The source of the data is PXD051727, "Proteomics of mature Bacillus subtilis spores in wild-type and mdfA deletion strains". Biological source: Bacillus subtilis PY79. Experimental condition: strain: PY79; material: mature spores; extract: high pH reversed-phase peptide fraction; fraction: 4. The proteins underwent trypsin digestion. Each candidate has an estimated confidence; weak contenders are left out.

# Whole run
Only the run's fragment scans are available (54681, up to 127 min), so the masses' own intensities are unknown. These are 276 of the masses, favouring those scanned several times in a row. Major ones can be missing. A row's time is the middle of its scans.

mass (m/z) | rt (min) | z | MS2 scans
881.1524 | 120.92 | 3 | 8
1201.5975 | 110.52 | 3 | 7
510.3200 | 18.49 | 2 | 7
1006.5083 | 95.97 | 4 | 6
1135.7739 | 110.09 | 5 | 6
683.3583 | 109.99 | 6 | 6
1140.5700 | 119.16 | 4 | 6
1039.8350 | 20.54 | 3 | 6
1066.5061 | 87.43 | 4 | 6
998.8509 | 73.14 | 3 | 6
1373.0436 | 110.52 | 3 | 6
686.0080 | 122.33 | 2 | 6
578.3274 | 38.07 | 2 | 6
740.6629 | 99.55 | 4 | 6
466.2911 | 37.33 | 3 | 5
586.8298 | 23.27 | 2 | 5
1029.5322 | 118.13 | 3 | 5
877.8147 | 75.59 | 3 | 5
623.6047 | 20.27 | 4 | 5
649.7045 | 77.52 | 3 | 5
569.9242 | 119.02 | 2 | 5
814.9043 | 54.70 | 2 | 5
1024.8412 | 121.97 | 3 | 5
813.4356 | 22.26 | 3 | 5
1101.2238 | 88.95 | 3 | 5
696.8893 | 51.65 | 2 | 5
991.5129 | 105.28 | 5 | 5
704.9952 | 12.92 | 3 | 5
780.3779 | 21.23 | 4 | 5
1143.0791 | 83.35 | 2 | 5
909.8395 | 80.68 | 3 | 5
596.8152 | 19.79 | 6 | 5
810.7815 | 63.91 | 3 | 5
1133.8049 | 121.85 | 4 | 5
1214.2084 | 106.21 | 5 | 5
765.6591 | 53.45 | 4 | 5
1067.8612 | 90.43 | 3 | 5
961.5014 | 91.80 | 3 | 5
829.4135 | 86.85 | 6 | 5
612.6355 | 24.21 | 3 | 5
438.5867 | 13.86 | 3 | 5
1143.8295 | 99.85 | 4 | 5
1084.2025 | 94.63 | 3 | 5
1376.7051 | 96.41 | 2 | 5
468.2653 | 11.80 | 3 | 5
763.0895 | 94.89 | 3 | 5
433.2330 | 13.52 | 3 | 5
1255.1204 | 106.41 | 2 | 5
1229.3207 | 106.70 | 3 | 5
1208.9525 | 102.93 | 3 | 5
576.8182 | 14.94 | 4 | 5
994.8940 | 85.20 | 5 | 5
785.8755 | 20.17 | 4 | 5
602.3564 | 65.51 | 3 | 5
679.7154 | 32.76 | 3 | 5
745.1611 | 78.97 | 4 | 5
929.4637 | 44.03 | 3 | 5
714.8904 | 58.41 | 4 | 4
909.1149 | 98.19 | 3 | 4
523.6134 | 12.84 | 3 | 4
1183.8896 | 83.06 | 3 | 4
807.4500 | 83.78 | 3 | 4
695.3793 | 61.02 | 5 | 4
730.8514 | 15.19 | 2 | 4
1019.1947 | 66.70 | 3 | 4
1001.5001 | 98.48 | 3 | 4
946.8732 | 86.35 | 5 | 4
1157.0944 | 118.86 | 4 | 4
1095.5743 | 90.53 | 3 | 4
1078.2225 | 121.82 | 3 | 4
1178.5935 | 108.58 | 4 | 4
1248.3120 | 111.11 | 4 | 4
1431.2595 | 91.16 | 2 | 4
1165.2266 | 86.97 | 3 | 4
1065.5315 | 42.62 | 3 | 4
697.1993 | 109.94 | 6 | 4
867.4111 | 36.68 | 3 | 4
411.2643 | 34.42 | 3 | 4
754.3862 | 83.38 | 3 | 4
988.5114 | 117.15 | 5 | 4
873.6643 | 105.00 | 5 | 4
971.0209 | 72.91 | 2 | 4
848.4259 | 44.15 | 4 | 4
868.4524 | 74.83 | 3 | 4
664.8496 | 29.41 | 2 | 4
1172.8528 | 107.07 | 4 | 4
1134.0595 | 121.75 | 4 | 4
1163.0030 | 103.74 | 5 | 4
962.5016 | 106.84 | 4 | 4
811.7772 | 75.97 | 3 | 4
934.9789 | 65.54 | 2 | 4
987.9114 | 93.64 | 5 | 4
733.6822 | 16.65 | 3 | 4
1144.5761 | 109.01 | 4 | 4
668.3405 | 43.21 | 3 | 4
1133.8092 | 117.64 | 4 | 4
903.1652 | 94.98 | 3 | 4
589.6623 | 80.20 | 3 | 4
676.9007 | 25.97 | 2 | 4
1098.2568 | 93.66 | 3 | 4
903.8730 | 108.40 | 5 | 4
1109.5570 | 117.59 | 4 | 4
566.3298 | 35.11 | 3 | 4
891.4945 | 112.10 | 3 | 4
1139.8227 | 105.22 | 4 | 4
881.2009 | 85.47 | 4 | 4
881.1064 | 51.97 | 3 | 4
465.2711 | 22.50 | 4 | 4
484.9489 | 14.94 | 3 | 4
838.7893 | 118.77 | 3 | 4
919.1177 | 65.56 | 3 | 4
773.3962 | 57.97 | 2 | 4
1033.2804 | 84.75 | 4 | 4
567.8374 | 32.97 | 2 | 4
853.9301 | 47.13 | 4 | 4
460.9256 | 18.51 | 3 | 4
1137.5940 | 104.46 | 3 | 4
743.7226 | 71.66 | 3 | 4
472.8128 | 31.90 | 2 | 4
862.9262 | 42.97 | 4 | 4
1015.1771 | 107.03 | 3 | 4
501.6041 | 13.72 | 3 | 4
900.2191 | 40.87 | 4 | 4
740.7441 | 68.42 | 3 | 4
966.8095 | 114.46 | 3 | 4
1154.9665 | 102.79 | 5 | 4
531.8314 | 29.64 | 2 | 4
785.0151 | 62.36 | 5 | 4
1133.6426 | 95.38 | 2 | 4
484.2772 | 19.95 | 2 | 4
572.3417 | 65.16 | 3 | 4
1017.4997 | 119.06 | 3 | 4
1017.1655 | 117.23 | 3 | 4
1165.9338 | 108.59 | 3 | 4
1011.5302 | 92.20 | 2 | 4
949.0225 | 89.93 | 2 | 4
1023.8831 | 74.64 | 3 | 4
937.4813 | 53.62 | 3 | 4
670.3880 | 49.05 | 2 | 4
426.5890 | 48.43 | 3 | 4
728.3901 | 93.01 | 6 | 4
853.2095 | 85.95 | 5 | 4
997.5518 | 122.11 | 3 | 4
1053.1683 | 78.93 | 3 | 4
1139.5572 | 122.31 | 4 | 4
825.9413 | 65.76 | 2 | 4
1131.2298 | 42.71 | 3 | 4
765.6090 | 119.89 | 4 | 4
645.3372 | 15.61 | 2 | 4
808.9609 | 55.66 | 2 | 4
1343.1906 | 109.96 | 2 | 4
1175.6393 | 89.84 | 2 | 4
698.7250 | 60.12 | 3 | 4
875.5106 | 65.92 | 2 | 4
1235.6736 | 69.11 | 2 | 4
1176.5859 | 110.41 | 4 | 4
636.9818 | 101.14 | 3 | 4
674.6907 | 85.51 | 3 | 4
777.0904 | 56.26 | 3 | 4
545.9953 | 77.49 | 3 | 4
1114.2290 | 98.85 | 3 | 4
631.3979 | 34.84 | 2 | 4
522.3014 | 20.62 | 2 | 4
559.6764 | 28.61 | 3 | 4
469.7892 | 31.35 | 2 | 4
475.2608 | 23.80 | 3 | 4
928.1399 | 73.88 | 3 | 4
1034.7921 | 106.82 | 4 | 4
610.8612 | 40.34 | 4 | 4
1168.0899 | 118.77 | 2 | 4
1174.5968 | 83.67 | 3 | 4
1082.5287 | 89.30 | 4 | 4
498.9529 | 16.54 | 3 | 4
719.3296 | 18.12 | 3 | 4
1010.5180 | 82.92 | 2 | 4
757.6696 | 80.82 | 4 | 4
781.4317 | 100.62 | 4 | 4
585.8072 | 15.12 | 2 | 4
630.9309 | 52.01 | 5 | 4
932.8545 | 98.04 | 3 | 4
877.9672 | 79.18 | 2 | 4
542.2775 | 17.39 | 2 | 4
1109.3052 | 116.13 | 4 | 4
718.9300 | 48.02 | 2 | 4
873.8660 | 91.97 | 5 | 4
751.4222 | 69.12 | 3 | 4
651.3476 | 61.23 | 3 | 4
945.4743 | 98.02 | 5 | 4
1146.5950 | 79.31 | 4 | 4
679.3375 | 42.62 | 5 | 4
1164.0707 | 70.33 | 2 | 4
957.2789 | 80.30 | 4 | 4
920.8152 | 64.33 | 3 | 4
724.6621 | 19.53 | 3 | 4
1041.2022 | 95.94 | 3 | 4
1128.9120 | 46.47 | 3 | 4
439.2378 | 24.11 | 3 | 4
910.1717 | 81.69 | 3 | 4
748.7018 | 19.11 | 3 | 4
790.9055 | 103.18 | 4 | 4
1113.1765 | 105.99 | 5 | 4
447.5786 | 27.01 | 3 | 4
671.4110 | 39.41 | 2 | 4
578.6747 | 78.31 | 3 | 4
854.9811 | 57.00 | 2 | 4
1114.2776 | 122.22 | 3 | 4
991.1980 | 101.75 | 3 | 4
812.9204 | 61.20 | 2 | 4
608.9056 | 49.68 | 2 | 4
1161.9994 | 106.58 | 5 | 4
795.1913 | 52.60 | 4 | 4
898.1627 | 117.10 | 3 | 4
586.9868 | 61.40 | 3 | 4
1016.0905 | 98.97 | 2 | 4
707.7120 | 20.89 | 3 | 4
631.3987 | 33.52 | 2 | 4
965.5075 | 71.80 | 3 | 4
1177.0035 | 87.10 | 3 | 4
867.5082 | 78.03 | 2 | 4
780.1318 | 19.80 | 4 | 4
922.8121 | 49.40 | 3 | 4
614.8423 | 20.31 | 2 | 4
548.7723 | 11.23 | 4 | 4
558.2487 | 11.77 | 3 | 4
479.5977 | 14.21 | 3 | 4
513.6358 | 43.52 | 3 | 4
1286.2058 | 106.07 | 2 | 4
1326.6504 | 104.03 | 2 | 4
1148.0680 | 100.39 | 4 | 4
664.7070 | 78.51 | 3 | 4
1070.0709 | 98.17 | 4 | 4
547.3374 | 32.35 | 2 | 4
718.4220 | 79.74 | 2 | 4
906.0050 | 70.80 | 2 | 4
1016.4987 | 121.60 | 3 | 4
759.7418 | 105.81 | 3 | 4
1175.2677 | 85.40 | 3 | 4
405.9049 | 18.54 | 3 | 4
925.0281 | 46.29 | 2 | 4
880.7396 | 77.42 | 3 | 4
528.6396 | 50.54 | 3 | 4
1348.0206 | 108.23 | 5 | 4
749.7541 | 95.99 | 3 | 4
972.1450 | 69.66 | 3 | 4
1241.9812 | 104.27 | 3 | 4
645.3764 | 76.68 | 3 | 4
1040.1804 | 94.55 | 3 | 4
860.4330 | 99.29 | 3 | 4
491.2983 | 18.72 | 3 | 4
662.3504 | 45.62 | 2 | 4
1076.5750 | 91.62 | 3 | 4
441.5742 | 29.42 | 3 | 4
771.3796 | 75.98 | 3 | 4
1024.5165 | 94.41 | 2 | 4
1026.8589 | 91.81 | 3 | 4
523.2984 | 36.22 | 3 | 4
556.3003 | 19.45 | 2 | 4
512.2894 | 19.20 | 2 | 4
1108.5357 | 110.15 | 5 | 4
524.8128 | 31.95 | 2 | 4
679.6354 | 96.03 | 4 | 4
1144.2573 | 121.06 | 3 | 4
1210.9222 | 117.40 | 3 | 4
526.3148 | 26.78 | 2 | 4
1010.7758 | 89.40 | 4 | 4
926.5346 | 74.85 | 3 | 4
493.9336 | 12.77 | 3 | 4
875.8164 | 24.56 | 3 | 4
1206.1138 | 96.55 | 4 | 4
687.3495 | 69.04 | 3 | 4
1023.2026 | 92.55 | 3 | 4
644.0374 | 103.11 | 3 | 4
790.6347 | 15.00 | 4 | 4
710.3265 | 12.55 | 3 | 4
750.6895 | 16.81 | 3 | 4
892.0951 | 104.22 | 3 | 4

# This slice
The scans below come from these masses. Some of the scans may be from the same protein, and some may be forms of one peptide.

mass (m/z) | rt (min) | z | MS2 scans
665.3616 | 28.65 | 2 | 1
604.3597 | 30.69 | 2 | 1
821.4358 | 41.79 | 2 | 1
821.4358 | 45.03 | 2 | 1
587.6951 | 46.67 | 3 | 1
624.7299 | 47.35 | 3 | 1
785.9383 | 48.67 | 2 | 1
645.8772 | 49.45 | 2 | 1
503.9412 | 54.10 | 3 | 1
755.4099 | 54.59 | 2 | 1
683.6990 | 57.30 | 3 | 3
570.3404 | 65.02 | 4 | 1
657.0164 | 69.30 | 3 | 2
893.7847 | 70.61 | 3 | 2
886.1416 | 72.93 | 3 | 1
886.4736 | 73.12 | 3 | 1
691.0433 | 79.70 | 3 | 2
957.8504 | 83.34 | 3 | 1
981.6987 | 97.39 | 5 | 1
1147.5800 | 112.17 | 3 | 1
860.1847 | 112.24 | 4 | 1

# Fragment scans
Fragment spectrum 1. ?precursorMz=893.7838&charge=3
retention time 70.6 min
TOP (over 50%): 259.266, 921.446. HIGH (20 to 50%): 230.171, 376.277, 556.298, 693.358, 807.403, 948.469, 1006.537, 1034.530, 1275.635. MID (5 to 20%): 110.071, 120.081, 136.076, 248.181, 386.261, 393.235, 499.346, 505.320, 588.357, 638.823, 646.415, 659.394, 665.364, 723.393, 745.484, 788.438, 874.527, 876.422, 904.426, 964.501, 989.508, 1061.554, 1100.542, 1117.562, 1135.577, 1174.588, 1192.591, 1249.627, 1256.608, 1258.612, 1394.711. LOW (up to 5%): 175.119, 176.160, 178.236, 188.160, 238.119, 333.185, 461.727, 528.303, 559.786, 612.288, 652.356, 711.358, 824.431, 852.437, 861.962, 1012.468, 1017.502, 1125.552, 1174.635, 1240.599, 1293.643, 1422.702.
Peptide: [TMT6plex]-YYHNNLTGTFILC[Carbamidomethyl]EAM[Oxidation]EK[TMT6plex] picked at isotope +1 (confidence 0.99)
Fragment matches:
| m/z | ion |
|---|---|
| 376.277 | y(1) |
| 505.320 | y(2) |
| 652.356 | y(3) |
| 723.393 | y(4) |
| 852.437 | y(5) |
| 1012.468 | y(6) |
| 1125.552 | y(7) |
| 393.235 | b(1) |
| 556.298 | b(2) |
| 693.358 | b(3) |
| 807.403 | b(4) |
| 921.446 | b(5) |
| 1034.530 | b(6) |
| 1135.577 | b(7) |
| 1192.591 | b(8) |
| 1293.643 | b(9) |
| 588.357 | y(3)-CH4SO |
| 659.394 | y(4)-CH4SO |
| 788.438 | y(5)-CH4SO |
| 948.469 | y(6)-CH4SO |
| 1061.554 | y(7)-CH4SO |
| 1174.635 | y(8)-CH4SO |
| 904.426 | b(5)-NH3 |
| 1017.502 | b(6)-NH3 |
| 1117.562 | b(7)-H2O |
| 1174.588 | b(8)-H2O |
| 1275.635 | b(9)-H2O |
| 1422.702 | b(10)-H2O |
| 528.303 | a(2) |
| 665.364 | a(3) |
| 1006.537 | a(6) |
| 110.071 | H immonium |
| 120.081 | F immonium |
| 136.076 | Y immonium |
| 230.171 | whole tag |

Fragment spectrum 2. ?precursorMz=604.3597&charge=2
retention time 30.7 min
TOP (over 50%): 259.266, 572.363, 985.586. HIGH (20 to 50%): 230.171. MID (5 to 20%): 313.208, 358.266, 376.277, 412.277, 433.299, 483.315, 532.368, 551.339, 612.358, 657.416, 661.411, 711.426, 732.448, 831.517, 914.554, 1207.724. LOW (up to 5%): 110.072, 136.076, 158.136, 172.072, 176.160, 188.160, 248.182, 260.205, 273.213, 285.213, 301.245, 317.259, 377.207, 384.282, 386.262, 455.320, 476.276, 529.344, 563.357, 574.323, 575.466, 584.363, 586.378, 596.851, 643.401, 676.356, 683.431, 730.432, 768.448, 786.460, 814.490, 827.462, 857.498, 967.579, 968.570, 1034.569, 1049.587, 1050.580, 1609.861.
Peptide: [TMT6plex]-M[Oxidation]VAEVGK[TMT6plex] (confidence 0.90)
Fragment matches:
| m/z | ion |
|---|---|
| 376.277 | y(1) |
| 433.299 | y(2) |
| 532.368 | y(3) |
| 661.411 | y(4) |
| 732.448 | y(5) |
| 831.517 | y(6) |
| 377.207 | b(1) |
| 476.276 | b(2) |
| 676.356 | b(4) |
| 358.266 | y(1)-H2O |
| 643.401 | y(4)-H2O |
| 814.490 | y(6)-NH3 |
| 412.277 | b(2)-CH4SO |
| 483.315 | b(3)-CH4SO |
| 612.358 | b(4)-CH4SO |
| 711.426 | b(5)-CH4SO |
| 768.448 | b(6)-CH4SO |
| 572.363 | p-CH4SO++ |
| 1207.724 | p |
| 230.171 | whole tag |

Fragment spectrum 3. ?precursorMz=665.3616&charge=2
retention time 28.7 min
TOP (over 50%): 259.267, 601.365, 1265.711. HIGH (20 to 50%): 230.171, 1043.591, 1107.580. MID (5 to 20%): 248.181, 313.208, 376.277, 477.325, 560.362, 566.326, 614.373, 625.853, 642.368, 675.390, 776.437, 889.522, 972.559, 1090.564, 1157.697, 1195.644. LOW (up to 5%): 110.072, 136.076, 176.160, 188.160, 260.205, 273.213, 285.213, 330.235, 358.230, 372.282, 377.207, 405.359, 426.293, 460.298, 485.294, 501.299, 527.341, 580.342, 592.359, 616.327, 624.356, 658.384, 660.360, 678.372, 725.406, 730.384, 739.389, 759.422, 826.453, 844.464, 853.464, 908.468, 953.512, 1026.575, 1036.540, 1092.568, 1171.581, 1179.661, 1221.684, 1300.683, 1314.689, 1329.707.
Peptide: [TMT6plex]-M[Oxidation]LTDM[Oxidation]TK[TMT6plex] (confidence 0.90)
Fragment matches:
| m/z | ion |
|---|---|
| 376.277 | y(1) |
| 477.325 | y(2) |
| 624.356 | y(3) |
| 739.389 | y(4) |
| 953.512 | y(6) |
| 377.207 | b(1) |
| 460.298 | y(2)-NH3 |
| 560.362 | y(3)-CH4SO |
| 675.390 | y(4)-CH4SO |
| 776.437 | y(5)-CH4SO |
| 889.522 | y(6)-CH4SO |
| 426.293 | b(2)-CH4SO |
| 527.341 | b(3)-CH4SO |
| 642.368 | b(4)-CH4SO |
| 230.171 | whole tag |

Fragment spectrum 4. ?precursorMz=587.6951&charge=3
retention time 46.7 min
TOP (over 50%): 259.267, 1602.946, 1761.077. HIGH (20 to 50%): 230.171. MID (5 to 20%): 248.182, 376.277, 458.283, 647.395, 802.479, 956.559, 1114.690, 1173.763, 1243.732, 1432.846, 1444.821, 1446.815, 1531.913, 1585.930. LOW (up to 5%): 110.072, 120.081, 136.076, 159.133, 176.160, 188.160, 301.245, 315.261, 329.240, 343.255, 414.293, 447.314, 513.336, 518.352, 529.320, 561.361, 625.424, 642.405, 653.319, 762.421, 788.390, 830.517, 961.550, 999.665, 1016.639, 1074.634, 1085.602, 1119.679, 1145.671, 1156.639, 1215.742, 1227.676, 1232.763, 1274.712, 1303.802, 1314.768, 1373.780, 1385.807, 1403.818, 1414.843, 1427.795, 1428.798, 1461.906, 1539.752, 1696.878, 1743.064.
Peptide: [TMT6plex]-VEALK[TMT6plex]DEAAK[TMT6plex] (confidence 0.99)
Fragment matches:
| m/z | ion |
|---|---|
| 376.277 | y(1) |
| 447.314 | y(2) |
| 518.352 | y(3) |
| 647.395 | y(4) |
| 762.421 | y(5) |
| 1119.679 | y(6) |
| 1232.763 | y(7) |
| 1303.802 | y(8) |
| 1432.846 | y(9) |
| 329.240 | b(1) |
| 458.283 | b(2) |
| 529.320 | b(3) |
| 642.405 | b(4) |
| 999.665 | b(5) |
| 1114.690 | b(6) |
| 1243.732 | b(7) |
| 1314.768 | b(8) |
| 1385.807 | b(9) |
| 1215.742 | y(7)-NH3 |
| 1414.843 | y(9)-H2O |
| 301.245 | a(1) |
| 1761.077 | p |
| 230.171 | whole tag |

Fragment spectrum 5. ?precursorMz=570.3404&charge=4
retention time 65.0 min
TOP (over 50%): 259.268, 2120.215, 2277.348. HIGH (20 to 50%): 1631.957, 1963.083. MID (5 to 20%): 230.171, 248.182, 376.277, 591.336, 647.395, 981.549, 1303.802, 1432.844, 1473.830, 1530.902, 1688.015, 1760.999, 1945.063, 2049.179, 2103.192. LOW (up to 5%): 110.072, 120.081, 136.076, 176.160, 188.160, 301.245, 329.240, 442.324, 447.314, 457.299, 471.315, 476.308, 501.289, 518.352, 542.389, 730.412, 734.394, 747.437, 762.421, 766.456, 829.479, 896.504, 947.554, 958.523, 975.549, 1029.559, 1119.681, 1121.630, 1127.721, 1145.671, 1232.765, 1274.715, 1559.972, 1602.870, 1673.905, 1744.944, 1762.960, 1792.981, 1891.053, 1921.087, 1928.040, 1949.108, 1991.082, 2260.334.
Against scan 4, this peptide measures about 517.27 Da heavier. The peaks in common include scan 4's y(2), y(3), y(4), y(5), y(6), y(7), y(8) and y(9). Moved by the same mass: that scan's b(2) to 975.549 (b(6) here), b(6) to 1631.957 (b(10) here), b(7) to 1760.999 (b(11) here).
Peptide: [TMT6plex]-VFDRVEALK[TMT6plex]DEAAK[TMT6plex] (confidence 0.99)
Fragment matches:
| m/z | ion |
|---|---|
| 376.277 | y(1) |
| 447.314 | y(2) |
| 518.352 | y(3) |
| 647.395 | y(4) |
| 762.421 | y(5) |
| 1119.681 | y(6) |
| 1232.765 | y(7) |
| 1303.802 | y(8) |
| 1432.844 | y(9) |
| 766.456 | y(10)++ |
| 1688.015 | y(11) |
| 329.240 | b(1) |
| 476.308 | b(2) |
| 591.336 | b(3) |
| 747.437 | b(4) |
| 975.549 | b(6) |
| 1631.957 | b(10) |
| 1760.999 | b(11) |
| 730.412 | b(4)-NH3 |
| 829.479 | b(5)-NH3 |
| 958.523 | b(6)-NH3 |
| 1029.559 | b(7)-NH3 |
| 301.245 | a(1) |
| 947.554 | a(6) |
| 542.389 | internal ALK[TMT6plex] |
| 120.081 | F immonium |
| 230.171 | whole tag |

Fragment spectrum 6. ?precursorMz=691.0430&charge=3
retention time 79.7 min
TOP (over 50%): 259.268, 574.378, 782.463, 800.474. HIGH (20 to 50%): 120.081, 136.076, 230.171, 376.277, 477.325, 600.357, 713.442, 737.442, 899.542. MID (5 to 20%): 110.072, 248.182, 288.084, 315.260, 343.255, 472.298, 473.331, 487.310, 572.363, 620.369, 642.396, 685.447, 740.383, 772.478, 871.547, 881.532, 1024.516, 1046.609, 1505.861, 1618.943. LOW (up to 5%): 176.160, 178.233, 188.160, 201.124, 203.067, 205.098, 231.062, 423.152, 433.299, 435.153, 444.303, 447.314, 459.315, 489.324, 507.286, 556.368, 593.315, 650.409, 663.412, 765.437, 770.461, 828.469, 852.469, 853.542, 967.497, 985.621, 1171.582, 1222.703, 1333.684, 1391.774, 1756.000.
Peptide: [TMT6plex]-LEQLSVFGN[Deamidated]DYPTK[TMT6plex] picked at isotope +1 (confidence 0.90)
Fragment matches:
| m/z | ion |
|---|---|
| 376.277 | y(1) |
| 477.325 | y(2) |
| 574.378 | y(3) |
| 737.442 | y(4) |
| 852.469 | y(5) |
| 967.497 | y(6) |
| 1024.516 | y(7) |
| 1171.582 | y(8) |
| 343.255 | b(1) |
| 472.298 | b(2) |
| 600.357 | b(3) |
| 713.442 | b(4) |
| 800.474 | b(5) |
| 899.542 | b(6) |
| 1046.609 | b(7) |
| 1333.684 | b(10) |
| 459.315 | y(2)-H2O |
| 556.368 | y(3)-H2O |
| 782.463 | b(5)-H2O |
| 881.532 | b(6)-H2O |
| 315.260 | a(1) |
| 444.303 | a(2) |
| 572.363 | a(3) |
| 685.447 | a(4) |
| 772.478 | a(5) |
| 871.547 | a(6) |
| 201.124 | internal LS |
| 203.067 | internal N[Deamidated]D-CO |
| 205.098 | internal FG |
| 231.062 | internal N[Deamidated]D |
| 288.084 | internal GN[Deamidated]D |
| 435.153 | internal FGN[Deamidated]D |
| 120.081 | F immonium |
| 136.076 | Y immonium |
| 230.171 | whole tag |

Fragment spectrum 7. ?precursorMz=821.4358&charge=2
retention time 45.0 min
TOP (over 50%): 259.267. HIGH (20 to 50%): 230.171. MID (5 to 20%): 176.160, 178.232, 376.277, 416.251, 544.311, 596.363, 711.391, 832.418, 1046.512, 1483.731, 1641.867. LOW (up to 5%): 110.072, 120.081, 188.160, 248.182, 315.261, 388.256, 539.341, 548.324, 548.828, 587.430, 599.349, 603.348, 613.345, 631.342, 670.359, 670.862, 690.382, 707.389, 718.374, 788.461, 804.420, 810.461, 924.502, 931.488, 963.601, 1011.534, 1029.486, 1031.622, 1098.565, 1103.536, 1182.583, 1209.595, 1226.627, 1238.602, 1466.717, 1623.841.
Peptide: [TMT6plex]-WQSSNVN[Deamidated]GYK[TMT6plex] (confidence 0.99)
Fragment matches:
| m/z | ion |
|---|---|
| 376.277 | y(1) |
| 539.341 | y(2) |
| 596.363 | y(3) |
| 711.391 | y(4) |
| 810.461 | y(5) |
| 924.502 | y(6) |
| 1011.534 | y(7) |
| 1098.565 | y(8) |
| 1226.627 | y(9) |
| 416.251 | b(1) |
| 544.311 | b(2) |
| 631.342 | b(3) |
| 718.374 | b(4) |
| 832.418 | b(5) |
| 931.488 | b(6) |
| 1046.512 | b(7) |
| 1103.536 | b(8) |
| 1209.595 | y(9)-NH3 |
| 1029.486 | b(7)-NH3 |
| 388.256 | a(1) |
| 603.348 | a(3) |
| 690.382 | a(4) |
| 804.420 | a(5) |
| 1641.867 | p |
| 230.171 | whole tag |

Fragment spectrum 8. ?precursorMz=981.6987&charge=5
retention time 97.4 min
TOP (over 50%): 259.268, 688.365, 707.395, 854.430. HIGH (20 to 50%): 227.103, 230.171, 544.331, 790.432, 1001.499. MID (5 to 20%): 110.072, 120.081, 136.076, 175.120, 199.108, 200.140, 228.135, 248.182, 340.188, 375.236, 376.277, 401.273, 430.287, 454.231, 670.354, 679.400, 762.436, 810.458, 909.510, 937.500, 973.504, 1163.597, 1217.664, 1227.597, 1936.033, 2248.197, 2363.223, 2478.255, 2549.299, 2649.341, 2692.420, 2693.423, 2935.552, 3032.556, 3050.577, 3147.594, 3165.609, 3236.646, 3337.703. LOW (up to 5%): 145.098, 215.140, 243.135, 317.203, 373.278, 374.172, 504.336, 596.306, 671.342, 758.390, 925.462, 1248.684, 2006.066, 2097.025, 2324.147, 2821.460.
Peptide: [TMT6plex]-SINYM[Oxidation]FPELNITAN[Deamidated]DIESSWAGLRPLIHEEGK[TMT6plex]DPSEISR (confidence 0.40) or something unlisted (confidence 0.60)
Fragment matches:
| m/z | ion |
|---|---|
| 175.120 | y(1) |
| 375.236 | y(3) |
| 688.365 | y(6) |
| 1217.664 | y(9) |
| 1936.033 | y(15) |
| 2693.423 | y(22) |
| 2935.552 | y(24) |
| 3050.577 | y(25) |
| 3165.609 | y(26) |
| 3236.646 | y(27) |
| 3337.703 | y(28) |
| 317.203 | b(1) |
| 430.287 | b(2) |
| 544.331 | b(3) |
| 707.395 | b(4) |
| 854.430 | b(5) |
| 1001.499 | b(6) |
| 1227.597 | b(8) |
| 670.354 | y(6)-H2O |
| 671.342 | y(6)-NH3 |
| 3032.556 | y(25)-H2O |
| 3147.594 | y(26)-H2O |
| 790.432 | b(5)-CH4SO |
| 937.500 | b(6)-CH4SO |
| 1163.597 | b(8)-CH4SO |
| 679.400 | a(4) |
| 973.504 | a(6) |
| 199.108 | internal PE-CO |
| 200.140 | internal IN-CO |
| 215.140 | internal IT |
| 227.103 | internal PE |
| 228.135 | internal IN |
| 243.135 | internal EL |
| 340.188 | internal PEL |
| 374.172 | internal FPE |
| 454.231 | internal PELN |
| 110.072 | H immonium |
| 120.081 | F immonium |
| 136.076 | Y immonium |
| 230.171 | whole tag |

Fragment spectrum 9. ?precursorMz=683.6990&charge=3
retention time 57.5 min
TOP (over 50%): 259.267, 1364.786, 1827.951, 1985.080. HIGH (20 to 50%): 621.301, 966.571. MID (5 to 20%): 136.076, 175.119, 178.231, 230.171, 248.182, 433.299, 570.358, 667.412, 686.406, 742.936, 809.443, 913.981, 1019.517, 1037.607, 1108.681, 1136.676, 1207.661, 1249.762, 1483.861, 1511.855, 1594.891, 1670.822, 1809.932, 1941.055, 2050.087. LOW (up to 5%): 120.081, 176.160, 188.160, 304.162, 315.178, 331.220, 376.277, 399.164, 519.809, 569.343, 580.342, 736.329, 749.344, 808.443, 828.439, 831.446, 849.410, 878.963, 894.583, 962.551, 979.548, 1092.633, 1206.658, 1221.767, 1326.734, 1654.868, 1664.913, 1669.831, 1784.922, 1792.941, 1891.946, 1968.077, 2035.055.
Peptide: [TMT6plex]-TYK[TMT6plex]DAVIDFM[Oxidation]SER (confidence 0.99)
Fragment matches:
| m/z | ion |
|---|---|
| 175.119 | y(1) |
| 304.162 | y(2) |
| 331.220 | b(1) |
| 966.571 | b(4) |
| 1037.607 | b(5) |
| 1136.676 | b(6) |
| 1249.762 | b(7) |
| 1364.786 | b(8) |
| 1511.855 | b(9) |
| 621.301 | y(5)-CH4SO |
| 736.329 | y(6)-CH4SO |
| 849.410 | y(7)-CH4SO |
| 1019.517 | y(9)-CH4SO |
| 1654.868 | y(12)-CH4SO |
| 1594.891 | b(10)-CH4SO |
| 1108.681 | a(6) |
| 1221.767 | a(7) |
| 1483.861 | a(9) |
| 120.081 | F immonium |
| 136.076 | Y immonium |
| 230.171 | whole tag |

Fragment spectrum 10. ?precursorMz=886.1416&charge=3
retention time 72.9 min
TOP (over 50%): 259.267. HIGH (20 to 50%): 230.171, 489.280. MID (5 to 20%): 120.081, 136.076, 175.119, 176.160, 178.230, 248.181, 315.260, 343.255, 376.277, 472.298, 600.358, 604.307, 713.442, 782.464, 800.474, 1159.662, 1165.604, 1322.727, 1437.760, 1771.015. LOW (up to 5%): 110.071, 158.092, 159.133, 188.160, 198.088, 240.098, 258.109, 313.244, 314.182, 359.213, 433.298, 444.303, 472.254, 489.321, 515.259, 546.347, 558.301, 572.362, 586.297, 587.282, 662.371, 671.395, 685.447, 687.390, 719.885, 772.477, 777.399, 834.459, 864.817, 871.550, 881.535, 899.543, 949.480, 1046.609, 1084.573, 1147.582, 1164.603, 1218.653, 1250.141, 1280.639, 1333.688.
Peptide: [TMT6plex]-LEQLSVFGN[Deamidated]DYPTK[TMT6plex]DGTGVR picked at isotope +1 (confidence 0.90)
Fragment matches:
| m/z | ion |
|---|---|
| 175.119 | y(1) |
| 489.280 | y(5) |
| 604.307 | y(6) |
| 1159.662 | y(9) |
| 1322.727 | y(10) |
| 1437.760 | y(11) |
| 343.255 | b(1) |
| 472.298 | b(2) |
| 600.358 | b(3) |
| 713.442 | b(4) |
| 800.474 | b(5) |
| 899.543 | b(6) |
| 1046.609 | b(7) |
| 1218.653 | b(9) |
| 1333.688 | b(10) |
| 158.092 | y(1)-NH3 |
| 314.182 | y(3)-NH3 |
| 472.254 | y(5)-NH3 |
| 586.297 | y(6)-H2O |
| 587.282 | y(6)-NH3 |
| 782.464 | b(5)-H2O |
| 881.535 | b(6)-H2O |
| 315.260 | a(1) |
| 444.303 | a(2) |
| 572.362 | a(3) |
| 685.447 | a(4) |
| 772.477 | a(5) |
| 871.550 | a(6) |
| 240.098 | internal EQ-H2O |
| 258.109 | internal EQ |
| 671.395 | internal PTK[TMT6plex]D |
| 120.081 | F immonium |
| 136.076 | Y immonium |
| 230.171 | whole tag |

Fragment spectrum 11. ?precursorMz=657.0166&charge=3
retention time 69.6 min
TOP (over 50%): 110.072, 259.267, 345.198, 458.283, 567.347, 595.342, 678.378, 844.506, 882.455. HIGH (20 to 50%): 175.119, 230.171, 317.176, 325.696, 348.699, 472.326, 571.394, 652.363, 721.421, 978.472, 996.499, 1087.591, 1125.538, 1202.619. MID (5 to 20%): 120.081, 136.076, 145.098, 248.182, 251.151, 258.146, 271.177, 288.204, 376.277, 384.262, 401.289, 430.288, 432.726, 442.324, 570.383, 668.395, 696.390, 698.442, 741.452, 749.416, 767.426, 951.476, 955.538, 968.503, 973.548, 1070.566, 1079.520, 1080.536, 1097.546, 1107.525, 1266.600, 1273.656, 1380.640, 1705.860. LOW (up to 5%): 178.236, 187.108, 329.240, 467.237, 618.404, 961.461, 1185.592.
Peptide: [TMT6plex]-DLHTADNEWSVALLR (confidence 0.99)
Fragment matches:
| m/z | ion |
|---|---|
| 175.119 | y(1) |
| 288.204 | y(2) |
| 401.289 | y(3) |
| 472.326 | y(4) |
| 571.394 | y(5) |
| 844.506 | y(7) |
| 973.548 | y(8) |
| 1087.591 | y(9) |
| 1202.619 | y(10) |
| 1273.656 | y(11) |
| 345.198 | b(1) |
| 458.283 | b(2) |
| 595.342 | b(3) |
| 696.390 | b(4) |
| 348.699 | b(4)++ |
| 767.426 | b(5) |
| 882.455 | b(6) |
| 996.499 | b(7) |
| 1125.538 | b(8) |
| 271.177 | y(2)-NH3 |
| 384.262 | y(3)-NH3 |
| 955.538 | y(8)-H2O |
| 1070.566 | y(9)-NH3 |
| 1185.592 | y(10)-NH3 |
| 678.378 | b(4)-H2O |
| 749.416 | b(5)-H2O |
| 432.726 | b(6)-H2O++ |
| 1107.525 | b(8)-H2O |
| 1380.640 | b(10)-H2O |
| 430.288 | a(2) |
| 567.347 | a(3) |
| 668.395 | a(4) |
| 968.503 | a(7) |
| 1097.546 | a(8) |
| 187.108 | internal SV |
| 251.151 | internal LH |
| 258.146 | internal SVA |
| 110.072 | H immonium |
| 230.171 | whole tag |

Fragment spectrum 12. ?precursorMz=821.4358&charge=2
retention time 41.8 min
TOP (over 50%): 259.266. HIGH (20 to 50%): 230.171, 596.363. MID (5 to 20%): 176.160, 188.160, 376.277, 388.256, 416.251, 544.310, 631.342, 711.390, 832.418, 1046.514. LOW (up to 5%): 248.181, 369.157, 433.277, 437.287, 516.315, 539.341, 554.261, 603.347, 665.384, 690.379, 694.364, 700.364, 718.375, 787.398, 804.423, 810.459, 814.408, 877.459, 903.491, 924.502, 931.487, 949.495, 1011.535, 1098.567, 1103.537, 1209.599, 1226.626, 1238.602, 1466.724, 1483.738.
The same precursor as scan 7, but 3 min earlier. The peaks in common include that scan's y(2), y(3), y(4), y(5), y(6), y(7), y(8) and y(9).
Peptide: [TMT6plex]-WQSSNVN[Deamidated]GYK[TMT6plex] (confidence 0.99)
Fragment matches:
| m/z | ion |
|---|---|
| 376.277 | y(1) |
| 539.341 | y(2) |
| 596.363 | y(3) |
| 711.390 | y(4) |
| 810.459 | y(5) |
| 924.502 | y(6) |
| 1011.535 | y(7) |
| 1098.567 | y(8) |
| 1226.626 | y(9) |
| 416.251 | b(1) |
| 544.310 | b(2) |
| 631.342 | b(3) |
| 718.375 | b(4) |
| 832.418 | b(5) |
| 931.487 | b(6) |
| 1046.514 | b(7) |
| 1103.537 | b(8) |
| 694.364 | y(4)-NH3 |
| 1209.599 | y(9)-NH3 |
| 700.364 | b(4)-H2O |
| 814.408 | b(5)-H2O |
| 388.256 | a(1) |
| 516.315 | a(2) |
| 603.347 | a(3) |
| 690.379 | a(4) |
| 804.423 | a(5) |
| 903.491 | a(6) |
| 230.171 | whole tag |

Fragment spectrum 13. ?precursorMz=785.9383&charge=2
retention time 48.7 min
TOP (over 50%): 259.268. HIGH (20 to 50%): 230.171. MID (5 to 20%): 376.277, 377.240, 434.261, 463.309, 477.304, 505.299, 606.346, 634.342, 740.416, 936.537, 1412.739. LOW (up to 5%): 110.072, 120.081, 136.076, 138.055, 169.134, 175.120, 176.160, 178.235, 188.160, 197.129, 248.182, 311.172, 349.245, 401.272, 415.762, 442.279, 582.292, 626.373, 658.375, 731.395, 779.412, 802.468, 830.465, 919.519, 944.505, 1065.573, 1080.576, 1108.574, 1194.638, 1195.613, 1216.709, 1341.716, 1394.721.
Peptide: [TMT6plex]-FGAEPVNYSK[TMT6plex] picked at isotope +1 (confidence 0.99)
Fragment matches:
| m/z | ion |
|---|---|
| 376.277 | y(1) |
| 463.309 | y(2) |
| 626.373 | y(3) |
| 740.416 | y(4) |
| 936.537 | y(6) |
| 1065.573 | y(7) |
| 377.240 | b(1) |
| 434.261 | b(2) |
| 505.299 | b(3) |
| 634.342 | b(4) |
| 731.395 | b(5) |
| 830.465 | b(6) |
| 944.505 | b(7) |
| 919.519 | y(6)-NH3 |
| 349.245 | a(1) |
| 477.304 | a(3) |
| 606.346 | a(4) |
| 802.468 | a(6) |
| 311.172 | internal PVN |
| 120.081 | F immonium |
| 136.076 | Y immonium |
| 230.171 | whole tag |

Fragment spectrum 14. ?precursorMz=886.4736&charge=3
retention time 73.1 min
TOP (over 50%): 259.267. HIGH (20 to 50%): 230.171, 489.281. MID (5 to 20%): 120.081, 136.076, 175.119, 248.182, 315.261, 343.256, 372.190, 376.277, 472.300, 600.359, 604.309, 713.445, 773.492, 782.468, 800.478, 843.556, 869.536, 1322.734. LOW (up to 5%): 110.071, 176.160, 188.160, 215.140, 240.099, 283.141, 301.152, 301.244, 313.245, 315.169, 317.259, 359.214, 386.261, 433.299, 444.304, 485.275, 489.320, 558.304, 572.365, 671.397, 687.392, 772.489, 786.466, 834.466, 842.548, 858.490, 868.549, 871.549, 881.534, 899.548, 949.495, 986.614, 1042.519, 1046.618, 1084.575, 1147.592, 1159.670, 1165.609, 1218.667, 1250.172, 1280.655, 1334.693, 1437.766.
Peptide: [TMT6plex]-LEQLSVFGN[Deamidated]DYPTK[TMT6plex]DGTGVR picked at isotope +2 (confidence 0.90)
Fragment matches:
| m/z | ion |
|---|---|
| 175.119 | y(1) |
| 489.281 | y(5) |
| 604.309 | y(6) |
| 1159.670 | y(9) |
| 1322.734 | y(10) |
| 1437.766 | y(11) |
| 343.256 | b(1) |
| 472.300 | b(2) |
| 600.359 | b(3) |
| 713.445 | b(4) |
| 800.478 | b(5) |
| 899.548 | b(6) |
| 1046.618 | b(7) |
| 1218.667 | b(9) |
| 782.468 | b(5)-H2O |
| 881.534 | b(6)-H2O |
| 315.261 | a(1) |
| 444.304 | a(2) |
| 572.365 | a(3) |
| 871.549 | a(6) |
| 315.169 | internal GTGV |
| 671.397 | internal PTK[TMT6plex]D |
| 120.081 | F immonium |
| 136.076 | Y immonium |
| 230.171 | whole tag |

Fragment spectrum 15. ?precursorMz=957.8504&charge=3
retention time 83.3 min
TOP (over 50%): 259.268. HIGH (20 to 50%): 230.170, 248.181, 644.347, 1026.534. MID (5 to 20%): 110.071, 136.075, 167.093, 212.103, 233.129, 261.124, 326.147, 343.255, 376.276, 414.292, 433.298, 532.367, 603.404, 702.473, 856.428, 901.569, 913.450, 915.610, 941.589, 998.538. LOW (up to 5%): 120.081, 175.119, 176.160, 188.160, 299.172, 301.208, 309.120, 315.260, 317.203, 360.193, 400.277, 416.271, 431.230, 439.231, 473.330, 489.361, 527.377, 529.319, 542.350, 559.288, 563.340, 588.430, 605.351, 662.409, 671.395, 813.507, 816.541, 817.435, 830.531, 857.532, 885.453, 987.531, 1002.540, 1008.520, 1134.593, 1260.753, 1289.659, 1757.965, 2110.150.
Peptide: [TMT6plex]-IGEDPN[Deamidated]GIPNNLM[Oxidation]PYVAQVAVGK[TMT6plex] (confidence 0.98)
Fragment matches:
| m/z | ion |
|---|---|
| 376.276 | y(1) |
| 433.298 | y(2) |
| 532.367 | y(3) |
| 603.404 | y(4) |
| 702.473 | y(5) |
| 830.531 | y(6) |
| 901.569 | y(7) |
| 1260.753 | y(10) |
| 343.255 | b(1) |
| 400.277 | b(2) |
| 529.319 | b(3) |
| 644.347 | b(4) |
| 856.428 | b(6) |
| 913.450 | b(7) |
| 1026.534 | b(8) |
| 416.271 | y(2)-NH3 |
| 813.507 | y(6)-NH3 |
| 1008.520 | b(8)-H2O |
| 315.260 | a(1) |
| 885.453 | a(7) |
| 998.538 | a(8) |
| 299.172 | internal VAQ |
| 326.147 | internal PNN |
| 360.193 | internal PYV |
| 431.230 | internal PYVA |
| 439.231 | internal IPNN |
| 559.288 | internal PYVAQ |
| 136.075 | Y immonium |
| 230.170 | whole tag |

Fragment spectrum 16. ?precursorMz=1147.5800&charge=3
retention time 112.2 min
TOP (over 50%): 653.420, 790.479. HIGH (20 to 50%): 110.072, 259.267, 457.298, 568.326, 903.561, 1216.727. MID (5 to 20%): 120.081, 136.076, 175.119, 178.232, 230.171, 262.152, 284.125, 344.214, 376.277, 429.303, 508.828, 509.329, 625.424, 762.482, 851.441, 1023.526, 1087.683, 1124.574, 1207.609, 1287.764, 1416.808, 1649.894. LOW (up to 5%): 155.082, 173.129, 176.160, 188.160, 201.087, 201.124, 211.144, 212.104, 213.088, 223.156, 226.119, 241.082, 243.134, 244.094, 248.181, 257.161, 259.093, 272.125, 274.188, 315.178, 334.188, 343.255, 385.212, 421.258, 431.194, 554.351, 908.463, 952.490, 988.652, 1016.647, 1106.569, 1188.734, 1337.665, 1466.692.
Peptide: [TMT6plex]-NIPVHILAEAEYSIEEEM[Oxidation]TATPADFFVR picked at isotope +3 (confidence 0.99)
Fragment matches:
| m/z | ion |
|---|---|
| 175.119 | y(1) |
| 274.188 | y(2) |
| 421.258 | y(3) |
| 568.326 | y(4) |
| 851.441 | y(7) |
| 952.490 | y(8) |
| 1023.526 | y(9) |
| 1124.574 | y(10) |
| 344.214 | b(1) |
| 457.298 | b(2) |
| 554.351 | b(3) |
| 653.420 | b(4) |
| 790.479 | b(5) |
| 903.561 | b(6) |
| 1016.647 | b(7) |
| 508.828 | b(7)++ |
| 1087.683 | b(8) |
| 1216.727 | b(9) |
| 1287.764 | b(10) |
| 1416.808 | b(11) |
| 257.161 | y(2)-NH3 |
| 1106.569 | y(10)-H2O |
| 1207.609 | y(11)-CH4SO |
| 429.303 | a(2) |
| 625.424 | a(4) |
| 762.482 | a(5) |
| 988.652 | a(7) |
| 1188.734 | a(9) |
| 173.129 | internal SI-CO |
| 201.087 | internal AE |
| 201.124 | internal SI |
| 211.144 | internal IP |
| 241.082 | internal EE-H2O |
| 243.134 | internal IE |
| 259.093 | internal EE |
| 272.125 | internal AEA |
| 284.125 | internal PAD |
| 334.188 | internal PVH |
| 385.212 | internal LAEA |
| 431.194 | internal PADF |
| 110.072 | H immonium |
| 120.081 | F immonium |
| 136.076 | Y immonium |
| 230.171 | whole tag |
| 509.329 | b(7)++ 13C |

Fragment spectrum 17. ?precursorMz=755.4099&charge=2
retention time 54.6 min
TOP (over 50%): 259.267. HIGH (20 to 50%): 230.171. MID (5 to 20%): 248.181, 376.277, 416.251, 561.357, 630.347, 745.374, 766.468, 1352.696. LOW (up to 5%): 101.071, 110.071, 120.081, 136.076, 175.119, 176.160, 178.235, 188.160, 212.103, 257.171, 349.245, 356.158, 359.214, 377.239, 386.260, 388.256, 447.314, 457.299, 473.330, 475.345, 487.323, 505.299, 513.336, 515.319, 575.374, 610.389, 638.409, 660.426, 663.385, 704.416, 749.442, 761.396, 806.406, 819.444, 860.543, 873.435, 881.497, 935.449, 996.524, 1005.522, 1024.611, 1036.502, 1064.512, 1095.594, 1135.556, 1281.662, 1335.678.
Peptide: [TMT6plex]-FQWDEQAK[TMT6plex] (confidence 0.99)
Fragment matches:
| m/z | ion |
|---|---|
| 376.277 | y(1) |
| 447.314 | y(2) |
| 575.374 | y(3) |
| 704.416 | y(4) |
| 819.444 | y(5) |
| 1005.522 | y(6) |
| 377.239 | b(1) |
| 505.299 | b(2) |
| 806.406 | b(4) |
| 935.449 | b(5) |
| 349.245 | a(1) |
| 663.385 | a(3) |
| 101.071 | Q immonium |
| 120.081 | F immonium |
| 230.171 | whole tag |

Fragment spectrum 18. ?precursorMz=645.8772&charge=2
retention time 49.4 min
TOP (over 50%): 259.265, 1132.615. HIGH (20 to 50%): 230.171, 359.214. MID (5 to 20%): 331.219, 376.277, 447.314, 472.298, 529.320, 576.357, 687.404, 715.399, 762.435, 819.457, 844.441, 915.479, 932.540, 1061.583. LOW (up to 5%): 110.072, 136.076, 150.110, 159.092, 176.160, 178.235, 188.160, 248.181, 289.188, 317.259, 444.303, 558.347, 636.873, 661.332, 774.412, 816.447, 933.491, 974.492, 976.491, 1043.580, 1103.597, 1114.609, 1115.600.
Peptide: [TMT6plex]-ELGWEAK[TMT6plex] (confidence 0.99)
Fragment matches:
| m/z | ion |
|---|---|
| 376.277 | y(1) |
| 447.314 | y(2) |
| 576.357 | y(3) |
| 762.435 | y(4) |
| 819.457 | y(5) |
| 932.540 | y(6) |
| 359.214 | b(1) |
| 472.298 | b(2) |
| 529.320 | b(3) |
| 715.399 | b(4) |
| 844.441 | b(5) |
| 915.479 | b(6) |
| 558.347 | y(3)-H2O |
| 331.219 | a(1) |
| 444.303 | a(2) |
| 687.404 | a(4) |
| 816.447 | a(5) |
| 636.873 | p-H2O++ |
| 159.092 | W immonium |
| 230.171 | whole tag |

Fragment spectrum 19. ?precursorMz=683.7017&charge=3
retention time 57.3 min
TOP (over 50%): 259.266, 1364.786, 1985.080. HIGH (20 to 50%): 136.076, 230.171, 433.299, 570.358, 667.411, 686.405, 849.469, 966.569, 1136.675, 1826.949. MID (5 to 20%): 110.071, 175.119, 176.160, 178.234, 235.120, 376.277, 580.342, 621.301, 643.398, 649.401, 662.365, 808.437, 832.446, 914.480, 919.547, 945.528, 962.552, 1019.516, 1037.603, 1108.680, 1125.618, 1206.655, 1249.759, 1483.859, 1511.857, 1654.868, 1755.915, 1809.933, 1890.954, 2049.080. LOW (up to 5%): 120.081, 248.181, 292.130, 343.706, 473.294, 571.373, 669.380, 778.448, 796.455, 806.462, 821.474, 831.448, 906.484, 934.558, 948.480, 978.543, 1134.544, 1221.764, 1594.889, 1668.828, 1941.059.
The same precursor as scan 9 and at about the same time. Shared peaks include scan 9's b(4), b(5), b(6), b(7), b(8), b(9) and y(1).
Peptide: [TMT6plex]-TYK[TMT6plex]DAVIDFM[Oxidation]SER (confidence 0.90)
Fragment matches:
| m/z | ion |
|---|---|
| 175.119 | y(1) |
| 966.569 | b(4) |
| 1037.603 | b(5) |
| 1136.675 | b(6) |
| 1249.759 | b(7) |
| 1364.786 | b(8) |
| 1511.857 | b(9) |
| 621.301 | y(5)-CH4SO |
| 948.480 | y(8)-CH4SO |
| 1019.516 | y(9)-CH4SO |
| 1134.544 | y(10)-CH4SO |
| 1654.868 | y(12)-CH4SO |
| 1594.889 | b(10)-CH4SO |
| 1108.680 | a(6) |
| 1221.764 | a(7) |
| 1483.859 | a(9) |
| 662.365 | p-CH4SO+++ |
| 2049.080 | p |
| 643.398 | internal K[TMT6plex]DAV |
| 120.081 | F immonium |
| 136.076 | Y immonium |
| 230.171 | whole tag |

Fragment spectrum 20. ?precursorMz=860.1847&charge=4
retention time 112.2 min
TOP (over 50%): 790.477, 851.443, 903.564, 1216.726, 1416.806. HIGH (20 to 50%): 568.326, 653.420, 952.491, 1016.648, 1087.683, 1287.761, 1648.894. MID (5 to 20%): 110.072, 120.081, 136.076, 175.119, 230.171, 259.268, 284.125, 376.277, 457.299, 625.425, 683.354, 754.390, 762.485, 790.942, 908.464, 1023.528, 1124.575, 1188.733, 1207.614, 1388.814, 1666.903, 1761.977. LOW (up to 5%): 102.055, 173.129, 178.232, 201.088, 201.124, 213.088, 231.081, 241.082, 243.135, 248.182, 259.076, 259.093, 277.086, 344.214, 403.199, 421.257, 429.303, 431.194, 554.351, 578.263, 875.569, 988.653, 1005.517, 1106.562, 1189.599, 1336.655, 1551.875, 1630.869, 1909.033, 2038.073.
Peptide: [TMT6plex]-NIPVHILAEAEYSIEEEM[Oxidation]TATPADFFVR (confidence 0.99)
Fragment matches:
| m/z | ion |
|---|---|
| 175.119 | y(1) |
| 421.257 | y(3) |
| 568.326 | y(4) |
| 683.354 | y(5) |
| 754.390 | y(6) |
| 851.443 | y(7) |
| 952.491 | y(8) |
| 1023.528 | y(9) |
| 1124.575 | y(10) |
| 344.214 | b(1) |
| 457.299 | b(2) |
| 554.351 | b(3) |
| 653.420 | b(4) |
| 790.477 | b(5) |
| 903.564 | b(6) |
| 1016.648 | b(7) |
| 1087.683 | b(8) |
| 1216.726 | b(9) |
| 1287.761 | b(10) |
| 1416.806 | b(11) |
| 1666.903 | b(13) |
| 1909.033 | b(15) |
| 2038.073 | b(16) |
| 1005.517 | y(9)-H2O |
| 1106.562 | y(10)-H2O |
| 1207.614 | y(11)-CH4SO |
| 1336.655 | y(12)-CH4SO |
| 1648.894 | b(13)-H2O |
| 1761.977 | b(14)-H2O |
| 429.303 | a(2) |
| 625.425 | a(4) |
| 762.485 | a(5) |
| 875.569 | a(6) |
| 988.653 | a(7) |
| 1188.733 | a(9) |
| 1388.814 | a(11) |
| 173.129 | internal SI-CO |
| 201.088 | internal AE |
| 201.124 | internal SI |
| 241.082 | internal EE-H2O |
| 243.135 | internal IE |
| 259.076 | internal EM[Oxidation]-H2O |
| 259.093 | internal EE |
| 277.086 | internal EM[Oxidation] |
| 284.125 | internal PAD |
| 431.194 | internal PADF |
| 578.263 | internal PADFF |
| 102.055 | E immonium |
| 110.072 | H immonium |
| 120.081 | F immonium |
| 136.076 | Y immonium |
| 230.171 | whole tag |

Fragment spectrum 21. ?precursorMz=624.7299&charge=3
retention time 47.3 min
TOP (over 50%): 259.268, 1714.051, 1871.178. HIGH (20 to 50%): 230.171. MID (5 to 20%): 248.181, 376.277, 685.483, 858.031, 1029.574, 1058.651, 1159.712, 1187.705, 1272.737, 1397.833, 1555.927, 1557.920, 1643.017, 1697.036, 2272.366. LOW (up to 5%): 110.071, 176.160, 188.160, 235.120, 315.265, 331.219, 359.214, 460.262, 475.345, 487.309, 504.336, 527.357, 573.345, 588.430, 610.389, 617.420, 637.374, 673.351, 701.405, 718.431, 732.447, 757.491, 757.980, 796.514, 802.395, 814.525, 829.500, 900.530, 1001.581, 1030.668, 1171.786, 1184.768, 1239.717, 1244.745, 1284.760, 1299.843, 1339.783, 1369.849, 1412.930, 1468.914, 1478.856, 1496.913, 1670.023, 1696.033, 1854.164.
Peptide: [TMT6plex]-ETLQK[TMT6plex]EPLVK[TMT6plex] (confidence 0.99)
Fragment matches:
| m/z | ion |
|---|---|
| 376.277 | y(1) |
| 475.345 | y(2) |
| 588.430 | y(3) |
| 685.483 | y(4) |
| 814.525 | y(5) |
| 1171.786 | y(6) |
| 1299.843 | y(7) |
| 1412.930 | y(8) |
| 757.491 | y(9)++ |
| 359.214 | b(1) |
| 460.262 | b(2) |
| 573.345 | b(3) |
| 701.405 | b(4) |
| 1187.705 | b(6) |
| 1284.760 | b(7) |
| 1397.833 | b(8) |
| 1496.913 | b(9) |
| 796.514 | y(5)-H2O |
| 331.219 | a(1) |
| 1159.712 | a(6) |
| 1369.849 | a(8) |
| 1468.914 | a(9) |
| 230.171 | whole tag |
Probably co-isolated: [TMT6plex]-WQEEIK[TMT6plex]PHQQDLQK[TMT6plex]/4 at m/z 624.36, with y(2) 504.336, y(3) 617.420, b(3) 673.351, y(4) 732.447, b(4) 802.395, b(6) 1272.737

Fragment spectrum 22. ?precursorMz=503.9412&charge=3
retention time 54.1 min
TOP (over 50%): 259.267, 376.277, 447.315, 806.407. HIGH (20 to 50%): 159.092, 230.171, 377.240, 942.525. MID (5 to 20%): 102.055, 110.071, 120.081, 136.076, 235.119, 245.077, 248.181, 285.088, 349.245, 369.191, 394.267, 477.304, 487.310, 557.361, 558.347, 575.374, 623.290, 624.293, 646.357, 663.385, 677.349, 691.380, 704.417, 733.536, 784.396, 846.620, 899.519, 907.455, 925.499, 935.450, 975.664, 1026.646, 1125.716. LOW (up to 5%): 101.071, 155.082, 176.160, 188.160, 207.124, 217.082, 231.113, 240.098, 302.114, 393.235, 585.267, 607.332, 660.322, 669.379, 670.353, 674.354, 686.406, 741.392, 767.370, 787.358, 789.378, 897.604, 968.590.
The same neutral mass as scan 17, at another charge and at about the same time. Shared peaks include that scan's b(1), b(4), b(5), y(1), y(2), y(3) and y(4).
Peptide: [TMT6plex]-FQWDEQAK[TMT6plex] (confidence 0.99)
Fragment matches:
| m/z | ion |
|---|---|
| 376.277 | y(1) |
| 447.315 | y(2) |
| 575.374 | y(3) |
| 704.417 | y(4) |
| 377.240 | b(1) |
| 691.380 | b(3) |
| 806.407 | b(4) |
| 935.450 | b(5) |
| 557.361 | y(3)-H2O |
| 558.347 | y(3)-NH3 |
| 686.406 | y(4)-H2O |
| 674.354 | b(3)-NH3 |
| 789.378 | b(4)-NH3 |
| 349.245 | a(1) |
| 477.304 | a(2) |
| 663.385 | a(3) |
| 907.455 | a(5) |
| 217.082 | internal DE-CO |
| 245.077 | internal DE |
| 302.114 | internal WD |
| 101.071 | Q immonium |
| 102.055 | E immonium |
| 120.081 | F immonium |
| 159.092 | W immonium |
| 230.171 | whole tag |

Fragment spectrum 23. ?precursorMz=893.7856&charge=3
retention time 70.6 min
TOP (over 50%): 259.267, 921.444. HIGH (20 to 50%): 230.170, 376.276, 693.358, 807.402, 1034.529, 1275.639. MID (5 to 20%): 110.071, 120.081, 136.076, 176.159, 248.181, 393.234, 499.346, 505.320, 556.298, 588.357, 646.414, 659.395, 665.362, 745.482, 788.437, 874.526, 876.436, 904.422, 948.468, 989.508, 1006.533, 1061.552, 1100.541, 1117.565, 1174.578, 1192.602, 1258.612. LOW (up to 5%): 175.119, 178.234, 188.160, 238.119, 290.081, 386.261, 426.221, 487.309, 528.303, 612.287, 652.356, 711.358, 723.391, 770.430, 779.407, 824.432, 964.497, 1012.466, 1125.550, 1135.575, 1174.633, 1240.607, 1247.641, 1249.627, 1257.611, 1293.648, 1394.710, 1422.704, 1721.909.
Peptide: [TMT6plex]-YYHNNLTGTFILC[Carbamidomethyl]EAM[Oxidation]EK[TMT6plex] picked at isotope +1 (confidence 0.99)
Fragment matches:
| m/z | ion |
|---|---|
| 376.276 | y(1) |
| 505.320 | y(2) |
| 652.356 | y(3) |
| 723.391 | y(4) |
| 1012.466 | y(6) |
| 1125.550 | y(7) |
| 393.234 | b(1) |
| 556.298 | b(2) |
| 693.358 | b(3) |
| 807.402 | b(4) |
| 921.444 | b(5) |
| 1034.529 | b(6) |
| 1135.575 | b(7) |
| 1192.602 | b(8) |
| 1293.648 | b(9) |
| 487.309 | y(2)-H2O |
| 588.357 | y(3)-CH4SO |
| 659.395 | y(4)-CH4SO |
| 788.437 | y(5)-CH4SO |
| 948.468 | y(6)-CH4SO |
| 1061.552 | y(7)-CH4SO |
| 1174.633 | y(8)-CH4SO |
| 904.422 | b(5)-NH3 |
| 1117.565 | b(7)-H2O |
| 1174.578 | b(8)-H2O |
| 1275.639 | b(9)-H2O |
| 1422.704 | b(10)-H2O |
| 528.303 | a(2) |
| 665.362 | a(3) |
| 779.407 | a(4) |
| 1006.533 | a(6) |
| 290.081 | internal C[Carbamidomethyl]E |
| 110.071 | H immonium |
| 120.081 | F immonium |
| 136.076 | Y immonium |
| 230.170 | whole tag |

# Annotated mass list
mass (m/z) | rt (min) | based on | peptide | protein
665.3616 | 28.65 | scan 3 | [TMT6plex]-M[Oxidation]LTDM[Oxidation]TK[TMT6plex] | glpD
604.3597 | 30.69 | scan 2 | [TMT6plex]-M[Oxidation]VAEVGK[TMT6plex] | glpD
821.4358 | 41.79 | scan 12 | [TMT6plex]-WQSSNVN[Deamidated]GYK[TMT6plex] | galE
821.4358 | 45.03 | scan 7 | [TMT6plex]-WQSSNVN[Deamidated]GYK[TMT6plex] | galE
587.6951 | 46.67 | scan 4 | [TMT6plex]-VEALK[TMT6plex]DEAAK[TMT6plex] | glpD
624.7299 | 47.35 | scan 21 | [TMT6plex]-ETLQK[TMT6plex]EPLVK[TMT6plex] | glpD
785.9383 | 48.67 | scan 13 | [TMT6plex]-FGAEPVNYSK[TMT6plex] picked at isotope +1 | glpD
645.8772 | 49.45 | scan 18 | [TMT6plex]-ELGWEAK[TMT6plex] | galE
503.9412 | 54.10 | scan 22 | [TMT6plex]-FQWDEQAK[TMT6plex] | glpD
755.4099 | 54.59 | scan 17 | [TMT6plex]-FQWDEQAK[TMT6plex] | glpD
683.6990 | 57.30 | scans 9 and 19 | [TMT6plex]-TYK[TMT6plex]DAVIDFM[Oxidation]SER | glpD
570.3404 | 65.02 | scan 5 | [TMT6plex]-VFDRVEALK[TMT6plex]DEAAK[TMT6plex] | glpD
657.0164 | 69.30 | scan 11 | [TMT6plex]-DLHTADNEWSVALLR | galE
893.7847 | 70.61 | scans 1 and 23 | [TMT6plex]-YYHNNLTGTFILC[Carbamidomethyl]EAM[Oxidation]EK[TMT6plex] picked at isotope +1 | galE
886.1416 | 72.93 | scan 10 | [TMT6plex]-LEQLSVFGN[Deamidated]DYPTK[TMT6plex]DGTGVR picked at isotope +1 | galE
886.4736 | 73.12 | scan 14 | [TMT6plex]-LEQLSVFGN[Deamidated]DYPTK[TMT6plex]DGTGVR picked at isotope +2 | galE
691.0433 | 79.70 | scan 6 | [TMT6plex]-LEQLSVFGN[Deamidated]DYPTK[TMT6plex] picked at isotope +1 | galE
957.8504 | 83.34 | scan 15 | [TMT6plex]-IGEDPN[Deamidated]GIPNNLM[Oxidation]PYVAQVAVGK[TMT6plex] | galE
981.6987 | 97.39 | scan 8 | [TMT6plex]-SINYM[Oxidation]FPELNITAN[Deamidated]DIESSWAGLRPLIHEEGK[TMT6plex]DPSEISR (only a guess) | glpD, if the peptide is right
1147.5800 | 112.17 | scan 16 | [TMT6plex]-NIPVHILAEAEYSIEEEM[Oxidation]TATPADFFVR picked at isotope +3 | glpD
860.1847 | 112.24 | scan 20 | [TMT6plex]-NIPVHILAEAEYSIEEEM[Oxidation]TATPADFFVR | glpD

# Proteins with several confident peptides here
- Scans 1, 6, 7, 10, 11, 12, 14, 15, 18 and 23: 7 peptides of UDP-glucose 4-epimerase (galE, P55180). These scans cover residues 96-113, 161-175, 188-230, 308-314 and 327-336 of its 339 residues.
- Scans 2, 3, 4, 5, 9, 13, 16, 17, 19, 20, 21 and 22: 9 peptides of Aerobic glycerol-3-phosphate dehydrogenase (glpD, P18158). These scans cover residues 14-20, 82-88, 147-156, 187-196, 459-472, 474-501 and 515-535 of its 555 residues. Scan 8 may belong here too.